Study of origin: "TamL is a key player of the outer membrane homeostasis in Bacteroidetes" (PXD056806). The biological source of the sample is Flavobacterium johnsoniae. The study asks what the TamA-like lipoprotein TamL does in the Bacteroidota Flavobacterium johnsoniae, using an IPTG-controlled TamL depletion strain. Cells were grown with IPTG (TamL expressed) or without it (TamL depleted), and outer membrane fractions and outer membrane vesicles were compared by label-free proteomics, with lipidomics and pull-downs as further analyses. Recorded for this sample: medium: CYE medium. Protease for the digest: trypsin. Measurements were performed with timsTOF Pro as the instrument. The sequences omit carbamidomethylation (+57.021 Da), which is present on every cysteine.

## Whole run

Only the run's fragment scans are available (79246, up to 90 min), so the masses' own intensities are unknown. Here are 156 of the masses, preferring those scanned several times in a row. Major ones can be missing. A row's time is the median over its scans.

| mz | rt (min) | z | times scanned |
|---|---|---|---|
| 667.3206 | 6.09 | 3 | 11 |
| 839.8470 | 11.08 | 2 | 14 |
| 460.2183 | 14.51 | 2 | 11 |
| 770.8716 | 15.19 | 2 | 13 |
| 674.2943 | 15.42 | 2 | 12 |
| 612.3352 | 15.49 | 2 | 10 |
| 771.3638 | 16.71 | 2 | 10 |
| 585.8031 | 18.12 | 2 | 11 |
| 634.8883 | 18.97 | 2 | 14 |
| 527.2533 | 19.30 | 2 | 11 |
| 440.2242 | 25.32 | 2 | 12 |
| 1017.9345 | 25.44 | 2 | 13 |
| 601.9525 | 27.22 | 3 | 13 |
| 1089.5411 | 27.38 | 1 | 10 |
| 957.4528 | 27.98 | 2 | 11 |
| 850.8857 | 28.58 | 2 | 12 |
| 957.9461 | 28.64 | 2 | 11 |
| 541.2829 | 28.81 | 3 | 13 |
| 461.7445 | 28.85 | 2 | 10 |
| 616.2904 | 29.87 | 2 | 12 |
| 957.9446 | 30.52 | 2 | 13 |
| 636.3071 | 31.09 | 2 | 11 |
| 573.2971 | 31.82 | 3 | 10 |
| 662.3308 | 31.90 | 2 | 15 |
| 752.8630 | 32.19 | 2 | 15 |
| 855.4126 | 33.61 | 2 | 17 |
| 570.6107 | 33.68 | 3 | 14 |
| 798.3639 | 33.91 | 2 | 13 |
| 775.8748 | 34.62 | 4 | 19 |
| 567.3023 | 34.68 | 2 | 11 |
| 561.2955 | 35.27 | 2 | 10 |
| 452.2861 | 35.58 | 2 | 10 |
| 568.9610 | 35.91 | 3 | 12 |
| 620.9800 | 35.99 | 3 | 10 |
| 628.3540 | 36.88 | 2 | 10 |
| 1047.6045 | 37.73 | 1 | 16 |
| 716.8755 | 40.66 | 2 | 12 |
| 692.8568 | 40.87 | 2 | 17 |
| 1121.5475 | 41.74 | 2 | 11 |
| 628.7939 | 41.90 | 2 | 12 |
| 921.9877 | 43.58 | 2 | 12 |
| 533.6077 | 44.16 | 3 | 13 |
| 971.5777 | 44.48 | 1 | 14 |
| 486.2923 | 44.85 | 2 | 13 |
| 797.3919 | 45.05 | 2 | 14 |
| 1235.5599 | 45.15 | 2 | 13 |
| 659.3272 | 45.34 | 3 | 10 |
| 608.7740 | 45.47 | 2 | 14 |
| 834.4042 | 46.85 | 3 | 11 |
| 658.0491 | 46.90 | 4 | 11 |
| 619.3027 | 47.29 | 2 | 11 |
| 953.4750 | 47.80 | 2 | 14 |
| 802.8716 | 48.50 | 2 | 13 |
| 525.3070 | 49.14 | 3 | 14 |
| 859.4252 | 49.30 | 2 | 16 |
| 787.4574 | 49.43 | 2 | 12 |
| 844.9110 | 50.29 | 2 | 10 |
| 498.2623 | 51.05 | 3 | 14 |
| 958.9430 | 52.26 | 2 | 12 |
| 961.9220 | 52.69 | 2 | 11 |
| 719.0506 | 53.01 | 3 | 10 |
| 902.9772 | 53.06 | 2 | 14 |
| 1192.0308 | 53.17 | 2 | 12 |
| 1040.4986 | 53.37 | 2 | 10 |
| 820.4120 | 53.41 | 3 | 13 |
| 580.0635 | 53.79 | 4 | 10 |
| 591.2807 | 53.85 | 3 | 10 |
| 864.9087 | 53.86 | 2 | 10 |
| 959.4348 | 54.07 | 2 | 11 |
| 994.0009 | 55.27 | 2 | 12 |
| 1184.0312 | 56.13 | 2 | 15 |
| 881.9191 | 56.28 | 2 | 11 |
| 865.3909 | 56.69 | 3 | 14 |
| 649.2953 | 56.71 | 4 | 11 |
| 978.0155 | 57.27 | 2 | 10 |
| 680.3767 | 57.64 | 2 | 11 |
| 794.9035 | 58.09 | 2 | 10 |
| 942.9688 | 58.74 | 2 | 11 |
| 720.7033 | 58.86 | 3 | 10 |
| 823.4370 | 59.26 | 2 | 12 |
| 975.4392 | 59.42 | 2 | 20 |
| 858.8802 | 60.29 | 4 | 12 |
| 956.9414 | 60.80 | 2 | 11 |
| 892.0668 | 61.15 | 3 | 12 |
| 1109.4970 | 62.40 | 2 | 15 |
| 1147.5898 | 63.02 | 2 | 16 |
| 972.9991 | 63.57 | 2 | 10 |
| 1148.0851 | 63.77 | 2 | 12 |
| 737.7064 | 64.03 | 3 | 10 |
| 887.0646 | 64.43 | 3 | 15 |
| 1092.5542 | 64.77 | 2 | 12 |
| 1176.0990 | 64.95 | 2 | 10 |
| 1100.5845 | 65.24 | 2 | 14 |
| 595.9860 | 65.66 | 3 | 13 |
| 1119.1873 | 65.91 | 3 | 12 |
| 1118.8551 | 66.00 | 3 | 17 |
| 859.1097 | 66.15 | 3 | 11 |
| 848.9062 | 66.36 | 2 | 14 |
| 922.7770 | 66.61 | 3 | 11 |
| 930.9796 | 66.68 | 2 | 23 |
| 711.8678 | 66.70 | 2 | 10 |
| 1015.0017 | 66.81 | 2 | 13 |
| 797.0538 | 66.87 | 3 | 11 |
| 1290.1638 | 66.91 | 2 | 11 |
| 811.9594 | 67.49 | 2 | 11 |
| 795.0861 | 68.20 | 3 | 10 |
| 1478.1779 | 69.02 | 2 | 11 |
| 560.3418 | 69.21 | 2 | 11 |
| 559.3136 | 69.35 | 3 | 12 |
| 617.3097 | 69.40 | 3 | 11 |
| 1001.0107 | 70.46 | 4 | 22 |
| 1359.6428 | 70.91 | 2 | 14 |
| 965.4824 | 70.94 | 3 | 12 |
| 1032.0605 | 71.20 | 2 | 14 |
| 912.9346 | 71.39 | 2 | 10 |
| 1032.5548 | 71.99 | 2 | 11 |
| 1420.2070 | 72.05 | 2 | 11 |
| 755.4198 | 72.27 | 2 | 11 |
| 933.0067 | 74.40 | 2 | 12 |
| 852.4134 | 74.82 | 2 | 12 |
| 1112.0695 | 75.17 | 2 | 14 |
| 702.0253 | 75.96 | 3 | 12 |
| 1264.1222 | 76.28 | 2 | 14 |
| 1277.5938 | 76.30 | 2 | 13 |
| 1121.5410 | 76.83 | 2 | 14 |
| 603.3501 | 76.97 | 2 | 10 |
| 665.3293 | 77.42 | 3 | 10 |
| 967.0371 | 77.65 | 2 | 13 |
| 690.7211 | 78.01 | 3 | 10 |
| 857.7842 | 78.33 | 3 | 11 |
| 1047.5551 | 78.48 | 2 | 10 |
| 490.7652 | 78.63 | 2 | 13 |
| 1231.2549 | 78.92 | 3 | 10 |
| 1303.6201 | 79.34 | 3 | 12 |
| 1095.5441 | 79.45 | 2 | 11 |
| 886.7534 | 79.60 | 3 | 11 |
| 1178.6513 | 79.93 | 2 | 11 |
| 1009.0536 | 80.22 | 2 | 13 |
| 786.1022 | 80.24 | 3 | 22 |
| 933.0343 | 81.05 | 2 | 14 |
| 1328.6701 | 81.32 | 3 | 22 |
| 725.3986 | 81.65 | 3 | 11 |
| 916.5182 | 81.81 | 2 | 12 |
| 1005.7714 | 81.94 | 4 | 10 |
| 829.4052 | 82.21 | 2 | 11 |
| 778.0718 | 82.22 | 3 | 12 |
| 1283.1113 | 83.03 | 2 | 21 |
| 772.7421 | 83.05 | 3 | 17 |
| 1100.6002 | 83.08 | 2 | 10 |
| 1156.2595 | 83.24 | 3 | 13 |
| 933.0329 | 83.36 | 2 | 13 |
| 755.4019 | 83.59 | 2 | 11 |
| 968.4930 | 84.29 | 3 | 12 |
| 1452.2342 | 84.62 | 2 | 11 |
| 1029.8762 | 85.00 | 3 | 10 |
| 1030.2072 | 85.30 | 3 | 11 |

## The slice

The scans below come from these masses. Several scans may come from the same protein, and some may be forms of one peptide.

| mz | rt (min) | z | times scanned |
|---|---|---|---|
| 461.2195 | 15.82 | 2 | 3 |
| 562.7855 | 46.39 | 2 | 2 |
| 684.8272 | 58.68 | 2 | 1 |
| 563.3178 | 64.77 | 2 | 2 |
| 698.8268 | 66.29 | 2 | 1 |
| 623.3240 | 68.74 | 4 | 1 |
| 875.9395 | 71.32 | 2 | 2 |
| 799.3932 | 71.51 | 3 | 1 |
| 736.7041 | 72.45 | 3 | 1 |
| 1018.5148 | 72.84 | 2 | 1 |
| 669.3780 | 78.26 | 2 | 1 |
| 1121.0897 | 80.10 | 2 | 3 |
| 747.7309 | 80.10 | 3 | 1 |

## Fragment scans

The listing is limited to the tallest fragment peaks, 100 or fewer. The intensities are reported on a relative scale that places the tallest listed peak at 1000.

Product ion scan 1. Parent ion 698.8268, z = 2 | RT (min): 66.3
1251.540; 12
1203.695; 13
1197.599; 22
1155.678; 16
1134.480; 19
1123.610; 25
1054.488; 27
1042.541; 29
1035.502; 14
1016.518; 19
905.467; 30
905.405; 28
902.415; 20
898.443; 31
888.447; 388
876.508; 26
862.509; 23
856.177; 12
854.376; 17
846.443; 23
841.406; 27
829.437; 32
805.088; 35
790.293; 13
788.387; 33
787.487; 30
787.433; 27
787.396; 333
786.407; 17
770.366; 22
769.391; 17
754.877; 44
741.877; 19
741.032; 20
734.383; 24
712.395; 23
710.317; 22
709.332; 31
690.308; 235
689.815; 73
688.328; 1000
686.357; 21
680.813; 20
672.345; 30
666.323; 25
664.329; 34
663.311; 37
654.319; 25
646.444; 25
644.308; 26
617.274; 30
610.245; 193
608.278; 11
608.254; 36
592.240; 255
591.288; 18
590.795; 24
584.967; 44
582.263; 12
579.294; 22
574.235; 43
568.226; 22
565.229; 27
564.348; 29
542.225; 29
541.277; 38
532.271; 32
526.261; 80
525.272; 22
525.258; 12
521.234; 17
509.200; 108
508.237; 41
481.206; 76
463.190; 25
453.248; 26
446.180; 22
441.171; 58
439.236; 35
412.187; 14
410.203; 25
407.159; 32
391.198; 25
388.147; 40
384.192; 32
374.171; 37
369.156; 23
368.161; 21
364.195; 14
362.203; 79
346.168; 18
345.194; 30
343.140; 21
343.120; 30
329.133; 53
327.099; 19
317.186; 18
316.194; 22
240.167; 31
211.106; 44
Candidates, best first: {"(pyro)-QSFYTVYYNTK": "99%"}
Labelled peaks: 362.203 y3, 525.272 y4, 688.328 y5, 787.396 y6, 888.447 y7, 526.261 y8 2+, 509.200 b4, 610.245 b5, 709.332 b6, 508.237 y4-NH3, 769.391 y6-H2O, 770.366 y6-NH3, 590.795 y9-H2O 2+, 591.288 y9-NH3 2+, 592.240 b5-H2O, 854.376 b7-H2O, 481.206 a4, 689.815 precursor-H2O 2+, 690.308 precursor-NH3 2+, 412.187 int. FYT, 542.225 int. YYNT

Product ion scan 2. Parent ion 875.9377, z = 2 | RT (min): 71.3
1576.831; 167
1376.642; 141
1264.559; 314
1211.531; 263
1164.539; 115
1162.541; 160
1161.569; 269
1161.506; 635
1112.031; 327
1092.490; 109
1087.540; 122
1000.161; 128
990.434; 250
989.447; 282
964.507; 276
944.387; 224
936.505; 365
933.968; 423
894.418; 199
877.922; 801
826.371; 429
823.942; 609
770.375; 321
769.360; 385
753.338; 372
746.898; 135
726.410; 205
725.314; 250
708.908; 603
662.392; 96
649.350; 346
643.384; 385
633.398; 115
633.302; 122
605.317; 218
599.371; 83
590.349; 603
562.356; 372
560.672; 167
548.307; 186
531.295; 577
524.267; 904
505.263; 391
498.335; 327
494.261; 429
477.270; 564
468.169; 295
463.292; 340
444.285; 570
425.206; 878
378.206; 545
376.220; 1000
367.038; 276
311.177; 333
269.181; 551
Candidates, best first: {"VLYLTATYGNMVDYK": "99%"}
Labelled peaks: 425.206 y3, 524.267 y4, 769.360 y6, 826.371 y7, 989.447 y8, 1161.506 y10, 376.220 b3, 590.349 b5, 643.384 b6-H2O, 964.507 b9-H2O, 562.356 a5

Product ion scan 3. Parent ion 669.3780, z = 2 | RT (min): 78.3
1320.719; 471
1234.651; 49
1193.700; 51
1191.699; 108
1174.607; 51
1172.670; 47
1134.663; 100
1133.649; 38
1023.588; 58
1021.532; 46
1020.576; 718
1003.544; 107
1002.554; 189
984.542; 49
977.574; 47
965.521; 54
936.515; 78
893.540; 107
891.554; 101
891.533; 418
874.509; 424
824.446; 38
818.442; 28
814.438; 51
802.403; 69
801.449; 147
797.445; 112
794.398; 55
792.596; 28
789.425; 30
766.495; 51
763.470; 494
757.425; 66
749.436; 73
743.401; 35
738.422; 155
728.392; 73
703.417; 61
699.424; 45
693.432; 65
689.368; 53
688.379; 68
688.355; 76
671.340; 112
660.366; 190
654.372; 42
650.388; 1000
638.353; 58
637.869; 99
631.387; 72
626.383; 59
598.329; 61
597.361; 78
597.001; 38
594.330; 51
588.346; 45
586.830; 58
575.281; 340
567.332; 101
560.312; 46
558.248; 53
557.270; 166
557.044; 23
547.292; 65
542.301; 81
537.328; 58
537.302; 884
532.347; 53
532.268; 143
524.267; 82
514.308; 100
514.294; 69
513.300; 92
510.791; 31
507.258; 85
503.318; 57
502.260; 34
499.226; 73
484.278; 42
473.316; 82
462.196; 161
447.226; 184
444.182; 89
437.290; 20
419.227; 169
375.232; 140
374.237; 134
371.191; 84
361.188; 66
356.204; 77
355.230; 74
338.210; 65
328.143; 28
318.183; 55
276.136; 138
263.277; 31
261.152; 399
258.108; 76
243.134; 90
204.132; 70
Candidates, best first: {"FGIEQLIYLGGK": "99%"}
Labelled peaks: 204.132 y2, 261.152 y3, 374.237 y4, 537.302 y5, 650.388 y6, 763.470 y7, 891.533 y8, 1020.576 y9, 510.791 y9 2+, 1133.649 y10, 567.332 y10 2+, 318.183 b3, 447.226 b4, 575.281 b5, 688.355 b6, 801.449 b7, 874.509 y8-NH3, 1002.554 y9-H2O, 1003.544 y9-NH3, 1172.670 y11-H2O, 586.830 y11-H2O 2+, 557.270 b5-H2O, 558.248 b5-NH3, 671.340 b6-NH3, 1174.607 b11-NH3, 419.227 a4, 660.366 precursor-H2O 2+, 243.134 int. IE, 258.108 int. EQ, 371.191 int. IEQ, 484.278 int. IEQL

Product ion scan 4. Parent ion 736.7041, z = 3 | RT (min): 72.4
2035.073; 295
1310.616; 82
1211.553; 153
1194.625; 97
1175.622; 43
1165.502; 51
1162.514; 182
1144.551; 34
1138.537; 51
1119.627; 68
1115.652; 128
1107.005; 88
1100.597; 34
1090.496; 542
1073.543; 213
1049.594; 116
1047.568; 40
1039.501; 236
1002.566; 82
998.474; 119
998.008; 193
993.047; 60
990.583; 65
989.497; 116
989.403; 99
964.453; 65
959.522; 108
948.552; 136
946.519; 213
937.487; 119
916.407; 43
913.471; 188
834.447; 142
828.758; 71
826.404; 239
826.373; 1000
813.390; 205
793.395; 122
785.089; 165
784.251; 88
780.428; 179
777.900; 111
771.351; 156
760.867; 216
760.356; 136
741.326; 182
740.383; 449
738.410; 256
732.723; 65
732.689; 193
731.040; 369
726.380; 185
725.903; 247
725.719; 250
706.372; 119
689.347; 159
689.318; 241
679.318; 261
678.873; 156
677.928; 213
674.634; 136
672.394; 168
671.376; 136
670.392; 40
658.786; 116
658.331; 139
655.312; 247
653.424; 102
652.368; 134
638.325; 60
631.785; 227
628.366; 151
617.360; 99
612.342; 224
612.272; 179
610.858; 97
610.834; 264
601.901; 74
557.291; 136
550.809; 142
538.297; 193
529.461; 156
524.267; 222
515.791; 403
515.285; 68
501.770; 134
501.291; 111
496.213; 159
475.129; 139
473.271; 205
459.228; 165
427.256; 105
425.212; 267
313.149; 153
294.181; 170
Compared with scan 2, the neutral mass is about 457.23 Da heavier. The peaks in common include scan 2's y4 and y7. Shifted by that mass: that scan's b5 to 1047.568 (b9 here).
Candidates, best first: {"VDDKVLYLTATYGNMVDYK": "90%"}
Labelled peaks: 524.267 y4, 655.312 y5, 826.373 y7, 1090.496 y9, 631.785 y11 2+, 826.404 y14 2+, 557.291 b5, 946.519 b8, 1047.568 b9, 679.318 y12-H2O 2+, 760.867 y13-H2O 2+, 652.368 b6-H2O, 515.285 b9-H2O 2+, 1100.597 b10-H2O, 550.809 b10-H2O 2+

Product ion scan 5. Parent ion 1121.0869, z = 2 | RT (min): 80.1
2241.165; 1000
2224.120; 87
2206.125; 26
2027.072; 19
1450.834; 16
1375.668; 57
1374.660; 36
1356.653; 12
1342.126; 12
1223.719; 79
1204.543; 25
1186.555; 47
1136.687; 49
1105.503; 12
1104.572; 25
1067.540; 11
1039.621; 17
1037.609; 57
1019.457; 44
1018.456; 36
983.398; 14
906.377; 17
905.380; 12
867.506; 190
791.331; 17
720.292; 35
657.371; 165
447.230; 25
Candidates, best first: {"SGAFNNEANISVGIPLPLWNK": "90%"}
Labelled peaks: 447.230 y3, 657.371 y5, 867.506 y7, 1037.609 y9, 1136.687 y10, 1223.719 y11, 1450.834 y13, 720.292 b7, 791.331 b8, 905.380 b9, 1018.456 b10, 1105.503 b11, 1204.543 b12, 1374.660 b14, 1186.555 b12-H2O, 1356.653 b14-H2O, 2241.165 precursor, 1019.457 b10 13C, 1375.668 b14 13C

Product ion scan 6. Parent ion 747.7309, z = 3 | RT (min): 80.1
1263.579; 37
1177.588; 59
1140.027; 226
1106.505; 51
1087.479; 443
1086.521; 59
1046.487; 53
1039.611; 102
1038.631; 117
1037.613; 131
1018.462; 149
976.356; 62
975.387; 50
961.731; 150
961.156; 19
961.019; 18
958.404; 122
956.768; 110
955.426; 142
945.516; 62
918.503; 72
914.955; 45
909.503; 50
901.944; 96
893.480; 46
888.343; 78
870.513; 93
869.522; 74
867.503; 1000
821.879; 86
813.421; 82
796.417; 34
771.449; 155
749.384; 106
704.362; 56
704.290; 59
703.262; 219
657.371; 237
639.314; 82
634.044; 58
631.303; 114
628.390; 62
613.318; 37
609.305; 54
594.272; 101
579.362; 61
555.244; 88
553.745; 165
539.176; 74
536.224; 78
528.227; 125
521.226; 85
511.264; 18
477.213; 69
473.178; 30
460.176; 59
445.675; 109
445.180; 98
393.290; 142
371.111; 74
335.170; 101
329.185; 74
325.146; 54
Same neutral mass as scan 5, in a different charge state and at about the same time. Recurring here: scan 5's b10, y5, y7 and y9.
Candidates, best first: {"SGAFNNEANISVGIPLPLWNK": "90%"}
Labelled peaks: 657.371 y5, 329.185 y5 2+, 867.503 y7, 1037.613 y9, 477.213 b5, 1018.462 b10, 460.176 b5-NH3, 703.262 b7-NH3, 888.343 b9-NH3, 1087.479 b11-H2O, 511.264 int. PLWN

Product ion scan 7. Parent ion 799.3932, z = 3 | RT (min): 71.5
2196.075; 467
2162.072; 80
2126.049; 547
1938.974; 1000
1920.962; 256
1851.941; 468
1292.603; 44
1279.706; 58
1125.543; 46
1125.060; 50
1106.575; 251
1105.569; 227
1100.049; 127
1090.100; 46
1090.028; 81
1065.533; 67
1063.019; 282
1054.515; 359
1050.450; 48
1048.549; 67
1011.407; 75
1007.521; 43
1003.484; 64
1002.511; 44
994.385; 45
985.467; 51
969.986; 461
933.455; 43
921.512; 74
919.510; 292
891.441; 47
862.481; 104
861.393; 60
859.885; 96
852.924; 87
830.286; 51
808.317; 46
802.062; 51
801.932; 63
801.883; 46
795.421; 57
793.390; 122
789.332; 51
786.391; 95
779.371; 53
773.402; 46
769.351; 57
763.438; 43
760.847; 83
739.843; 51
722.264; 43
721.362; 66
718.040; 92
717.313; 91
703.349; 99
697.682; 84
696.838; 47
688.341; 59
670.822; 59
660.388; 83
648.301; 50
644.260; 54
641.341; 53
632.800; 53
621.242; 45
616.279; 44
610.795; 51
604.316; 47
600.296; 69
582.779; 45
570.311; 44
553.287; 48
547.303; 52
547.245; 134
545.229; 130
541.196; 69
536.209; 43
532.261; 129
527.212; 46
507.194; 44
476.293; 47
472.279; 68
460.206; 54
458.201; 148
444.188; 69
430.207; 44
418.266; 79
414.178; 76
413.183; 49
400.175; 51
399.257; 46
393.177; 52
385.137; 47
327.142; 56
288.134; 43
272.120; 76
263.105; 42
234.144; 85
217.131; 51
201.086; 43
Candidates, best first: {"AEAWSFDADKAVGEGTTLEALSK": "99%"}
Labelled peaks: 234.144 y2, 418.266 y4, 547.303 y5, 660.388 y6, 862.481 y8, 919.510 y9, 1048.549 y10, 1105.569 y11, 553.287 y11 2+, 795.421 y16 2+, 852.924 y17 2+, 1851.941 y18, 1938.974 y19, 969.986 y19 2+, 1063.019 y20 2+, 2196.075 y21, 201.086 b2, 272.120 b3, 458.201 b4, 545.229 b5, 1125.543 b22 2+, 1920.962 y19-H2O, 1054.515 y20-NH3 2+, 1090.028 y21-NH3 2+, 789.332 b7-H2O, 859.885 b17-H2O 2+, 430.207 a4, 793.390 precursor-H2O 3+, 536.209 int. WSFD, 1106.575 y11 13C

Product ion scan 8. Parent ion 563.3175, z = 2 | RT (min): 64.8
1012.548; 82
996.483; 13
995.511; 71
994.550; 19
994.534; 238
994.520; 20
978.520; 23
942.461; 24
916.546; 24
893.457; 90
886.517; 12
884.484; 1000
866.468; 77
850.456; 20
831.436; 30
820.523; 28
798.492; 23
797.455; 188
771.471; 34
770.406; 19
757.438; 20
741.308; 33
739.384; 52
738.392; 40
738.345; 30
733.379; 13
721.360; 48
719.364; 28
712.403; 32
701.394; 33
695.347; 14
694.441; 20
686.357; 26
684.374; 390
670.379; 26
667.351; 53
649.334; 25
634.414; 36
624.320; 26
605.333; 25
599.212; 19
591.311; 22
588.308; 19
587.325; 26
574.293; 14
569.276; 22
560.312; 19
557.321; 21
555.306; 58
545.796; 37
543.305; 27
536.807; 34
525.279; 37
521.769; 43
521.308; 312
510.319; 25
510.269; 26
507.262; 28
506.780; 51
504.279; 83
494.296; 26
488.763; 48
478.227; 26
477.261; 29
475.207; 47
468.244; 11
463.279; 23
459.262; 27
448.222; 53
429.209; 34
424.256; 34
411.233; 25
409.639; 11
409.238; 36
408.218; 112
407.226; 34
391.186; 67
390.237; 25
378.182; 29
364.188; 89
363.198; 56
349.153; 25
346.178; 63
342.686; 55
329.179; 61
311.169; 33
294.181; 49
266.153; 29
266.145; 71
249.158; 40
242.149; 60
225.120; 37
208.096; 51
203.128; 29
Candidates, best first: {"LQSLYLNFK": "99%"}
Labelled peaks: 294.181 y2, 408.218 y3, 521.308 y4, 684.374 y5, 342.686 y5 2+, 797.455 y6, 884.484 y7, 1012.548 y8, 506.780 y8 2+, 242.149 b2, 329.179 b3, 605.333 b5, 504.279 y4-NH3, 667.351 y5-NH3, 866.468 y7-H2O, 994.534 y8-H2O, 995.511 y8-NH3, 225.120 b2-NH3, 311.169 b3-H2O, 424.256 b4-H2O, 587.325 b5-H2O, 588.308 b5-NH3, 701.394 b6-NH3, 346.178 int. SLY-H2O, 364.188 int. SLY, 390.237 int. LYL

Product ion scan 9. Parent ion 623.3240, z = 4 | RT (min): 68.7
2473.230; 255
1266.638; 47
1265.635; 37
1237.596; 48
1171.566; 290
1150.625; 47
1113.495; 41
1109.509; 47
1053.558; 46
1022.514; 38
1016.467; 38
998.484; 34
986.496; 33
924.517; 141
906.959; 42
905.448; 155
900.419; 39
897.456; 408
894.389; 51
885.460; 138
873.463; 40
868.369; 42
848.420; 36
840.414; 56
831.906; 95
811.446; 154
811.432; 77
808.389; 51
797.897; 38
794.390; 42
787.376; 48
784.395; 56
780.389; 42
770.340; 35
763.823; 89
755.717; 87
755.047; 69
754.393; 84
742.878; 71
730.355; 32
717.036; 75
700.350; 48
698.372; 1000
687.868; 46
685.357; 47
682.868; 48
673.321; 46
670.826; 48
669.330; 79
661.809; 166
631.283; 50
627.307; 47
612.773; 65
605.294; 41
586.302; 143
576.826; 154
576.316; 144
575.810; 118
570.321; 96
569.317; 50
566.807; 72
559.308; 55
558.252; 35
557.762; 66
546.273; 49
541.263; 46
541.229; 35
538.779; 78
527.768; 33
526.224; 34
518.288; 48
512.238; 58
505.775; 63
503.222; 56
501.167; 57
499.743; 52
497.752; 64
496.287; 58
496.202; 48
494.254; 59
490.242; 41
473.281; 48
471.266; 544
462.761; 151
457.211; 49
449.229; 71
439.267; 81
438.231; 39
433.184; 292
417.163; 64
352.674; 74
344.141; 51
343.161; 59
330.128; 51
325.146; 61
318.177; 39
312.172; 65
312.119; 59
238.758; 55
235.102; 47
Candidates, best first: {"QVDPNKTLDDVDPELLEMYKK": "90%"}
Labelled peaks: 569.317 y4, 811.432 y6, 924.517 y7, 462.761 y7 2+, 1053.558 y8, 1150.625 y9, 575.810 y9 2+, 1265.635 y10, 682.868 y11 2+, 797.897 y13 2+, 755.047 y19 3+, 343.161 b3, 670.826 b12 2+, 840.414 b15 2+, 518.288 y8-H2O 2+, 566.807 y9-H2O 2+, 325.146 b3-H2O, 497.752 b9-NH3 2+, 1109.509 b10-NH3, 661.809 b12-H2O 2+, 831.906 b15-NH3 2+, 576.316 y9 2+ 13C, 1266.638 y10 13C

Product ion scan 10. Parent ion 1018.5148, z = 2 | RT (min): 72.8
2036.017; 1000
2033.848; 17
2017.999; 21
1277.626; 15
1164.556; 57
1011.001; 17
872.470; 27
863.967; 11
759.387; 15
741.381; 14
Candidates, best first: {"LNSTETIIPDVSKDDFNK": "60%"}
Labelled peaks: 1164.556 y10, 1277.626 y11, 759.387 b7, 872.470 b8, 741.381 b7-H2O, 2036.017 precursor

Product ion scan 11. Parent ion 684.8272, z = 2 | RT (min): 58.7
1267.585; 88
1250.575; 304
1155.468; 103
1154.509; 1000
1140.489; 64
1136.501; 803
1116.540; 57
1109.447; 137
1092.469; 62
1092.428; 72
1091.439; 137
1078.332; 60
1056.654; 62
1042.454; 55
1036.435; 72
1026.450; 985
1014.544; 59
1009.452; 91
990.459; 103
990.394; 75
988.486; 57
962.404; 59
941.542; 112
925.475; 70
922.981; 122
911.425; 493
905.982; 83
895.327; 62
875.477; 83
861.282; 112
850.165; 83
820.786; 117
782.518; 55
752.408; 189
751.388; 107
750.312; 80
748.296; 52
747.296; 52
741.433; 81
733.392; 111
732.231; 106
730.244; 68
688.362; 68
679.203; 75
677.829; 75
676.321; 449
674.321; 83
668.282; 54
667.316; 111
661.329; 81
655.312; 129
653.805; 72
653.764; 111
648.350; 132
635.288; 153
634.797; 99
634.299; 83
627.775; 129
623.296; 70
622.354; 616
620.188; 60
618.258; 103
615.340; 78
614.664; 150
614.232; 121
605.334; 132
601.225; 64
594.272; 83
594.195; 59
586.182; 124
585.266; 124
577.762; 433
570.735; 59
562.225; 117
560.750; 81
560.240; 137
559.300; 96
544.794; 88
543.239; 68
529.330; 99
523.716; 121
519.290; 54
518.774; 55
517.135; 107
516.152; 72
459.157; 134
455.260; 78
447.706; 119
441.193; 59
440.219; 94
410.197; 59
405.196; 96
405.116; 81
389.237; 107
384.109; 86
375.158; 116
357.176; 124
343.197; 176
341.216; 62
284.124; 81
Candidates, best first: {"TLQDCESQFLK": "99%"}
Labelled peaks: 622.354 y5, 751.388 y6, 911.425 y7, 1026.450 y8, 1154.509 y9, 577.762 y9 2+, 1267.585 y10, 634.299 y10 2+, 343.197 b3, 618.258 b5, 747.296 b6, 1109.447 b9, 605.334 y5-NH3, 733.392 y6-H2O, 447.706 y7-NH3 2+, 1136.501 y9-H2O, 1250.575 y10-NH3, 440.219 b4-H2O, 441.193 b4-NH3, 601.225 b5-NH3, 1091.439 b9-H2O, 1092.428 b9-NH3, 676.321 precursor-NH3 2+, 357.176 int. LQD, 634.797 y10 2+ 13C

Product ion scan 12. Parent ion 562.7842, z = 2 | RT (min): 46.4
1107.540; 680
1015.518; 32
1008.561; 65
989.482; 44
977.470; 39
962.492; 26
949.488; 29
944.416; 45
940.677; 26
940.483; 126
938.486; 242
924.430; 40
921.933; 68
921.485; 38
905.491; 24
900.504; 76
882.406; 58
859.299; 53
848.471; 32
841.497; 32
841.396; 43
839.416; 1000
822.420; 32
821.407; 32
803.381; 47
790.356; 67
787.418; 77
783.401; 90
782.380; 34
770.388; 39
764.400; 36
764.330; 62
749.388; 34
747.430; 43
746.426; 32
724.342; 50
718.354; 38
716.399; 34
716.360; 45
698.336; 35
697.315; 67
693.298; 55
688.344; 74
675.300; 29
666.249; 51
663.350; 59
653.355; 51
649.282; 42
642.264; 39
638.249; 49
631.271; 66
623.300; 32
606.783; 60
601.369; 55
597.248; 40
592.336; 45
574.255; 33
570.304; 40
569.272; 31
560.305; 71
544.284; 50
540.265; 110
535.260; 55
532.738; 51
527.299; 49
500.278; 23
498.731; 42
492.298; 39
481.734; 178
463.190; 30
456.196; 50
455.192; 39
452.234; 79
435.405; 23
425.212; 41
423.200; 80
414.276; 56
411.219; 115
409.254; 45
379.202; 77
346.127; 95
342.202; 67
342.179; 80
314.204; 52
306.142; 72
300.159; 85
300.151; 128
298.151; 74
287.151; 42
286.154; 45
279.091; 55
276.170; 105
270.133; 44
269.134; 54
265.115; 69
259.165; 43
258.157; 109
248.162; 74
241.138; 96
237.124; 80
Candidates, best first: {"WVGELEYTK": "99%"}
Labelled peaks: 248.162 y2, 411.219 y3, 540.265 y4, 653.355 y5, 782.380 y6, 839.416 y7, 938.486 y8, 286.154 b2, 821.407 y7-H2O, 258.157 a2

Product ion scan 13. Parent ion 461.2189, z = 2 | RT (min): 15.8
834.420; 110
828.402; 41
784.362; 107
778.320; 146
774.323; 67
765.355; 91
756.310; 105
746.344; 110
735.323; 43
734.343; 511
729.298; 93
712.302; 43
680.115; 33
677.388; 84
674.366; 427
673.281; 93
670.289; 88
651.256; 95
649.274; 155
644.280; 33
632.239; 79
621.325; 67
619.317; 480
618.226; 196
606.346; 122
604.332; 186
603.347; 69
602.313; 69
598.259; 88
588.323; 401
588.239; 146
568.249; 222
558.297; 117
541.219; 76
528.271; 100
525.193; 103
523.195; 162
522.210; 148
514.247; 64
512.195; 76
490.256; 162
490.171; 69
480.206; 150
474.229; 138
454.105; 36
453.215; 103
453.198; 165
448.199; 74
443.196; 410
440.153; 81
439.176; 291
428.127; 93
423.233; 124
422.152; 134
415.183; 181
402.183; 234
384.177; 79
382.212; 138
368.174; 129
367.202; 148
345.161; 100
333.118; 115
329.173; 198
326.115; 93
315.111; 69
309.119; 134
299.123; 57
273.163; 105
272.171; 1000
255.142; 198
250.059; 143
Candidates, best first: no confident match

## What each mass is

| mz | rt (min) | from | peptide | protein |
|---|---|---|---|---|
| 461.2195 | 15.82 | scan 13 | unassigned | - |
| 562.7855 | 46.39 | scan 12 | WVGELEYTK | Pyrrolo-quinoline quinone repeat domain-containing protein (A5FNF3) |
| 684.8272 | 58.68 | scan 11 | TLQDCESQFLK | Outer membrane efflux protein (A5FGB1) |
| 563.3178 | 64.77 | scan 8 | LQSLYLNFK | Outer membrane efflux protein (A5FGB1) |
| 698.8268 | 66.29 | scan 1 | (pyro)-QSFYTVYYNTK | Outer membrane efflux protein (A5FGB1) |
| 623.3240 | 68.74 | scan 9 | QVDPNKTLDDVDPELLEMYKK | Iron-regulated ABC transporter membrane component SufB (A0A1M6Q7D5) |
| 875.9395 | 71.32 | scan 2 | VLYLTATYGNMVDYK | Pyrrolo-quinoline quinone repeat domain-containing protein (A5FNF3) |
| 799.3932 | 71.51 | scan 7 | AEAWSFDADKAVGEGTTLEALSK | Pyrrolo-quinoline quinone repeat domain-containing protein (A5FNF3) |
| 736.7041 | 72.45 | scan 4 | VDDKVLYLTATYGNMVDYK | Pyrrolo-quinoline quinone repeat domain-containing protein (A5FNF3) |
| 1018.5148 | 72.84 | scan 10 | LNSTETIIPDVSKDDFNK (uncertain) | Outer membrane efflux protein (A5FGB1), if the peptide is right |
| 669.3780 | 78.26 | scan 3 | FGIEQLIYLGGK | Outer membrane efflux protein (A5FGB1) |
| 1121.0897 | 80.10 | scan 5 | SGAFNNEANISVGIPLPLWNK | Outer membrane efflux protein (A5FGB1) |
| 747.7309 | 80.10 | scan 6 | SGAFNNEANISVGIPLPLWNK | Outer membrane efflux protein (A5FGB1) |

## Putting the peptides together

- Scans 1, 3, 5, 6, 8 and 11: 5 peptides of Outer membrane efflux protein (Fjoh_2733, A5FGB1). These scans cover residues 24-34, 89-100, 132-142, 178-186 and 282-302 of its 415 residues. Scan 10 may belong here too.
- Scans 2, 4, 7 and 12: 4 peptides of Pyrrolo-quinoline quinone repeat domain-containing protein (Fjoh_0237, A5FNF3). These scans cover residues 62-84, 223-231 and 365-383 of its 635 residues.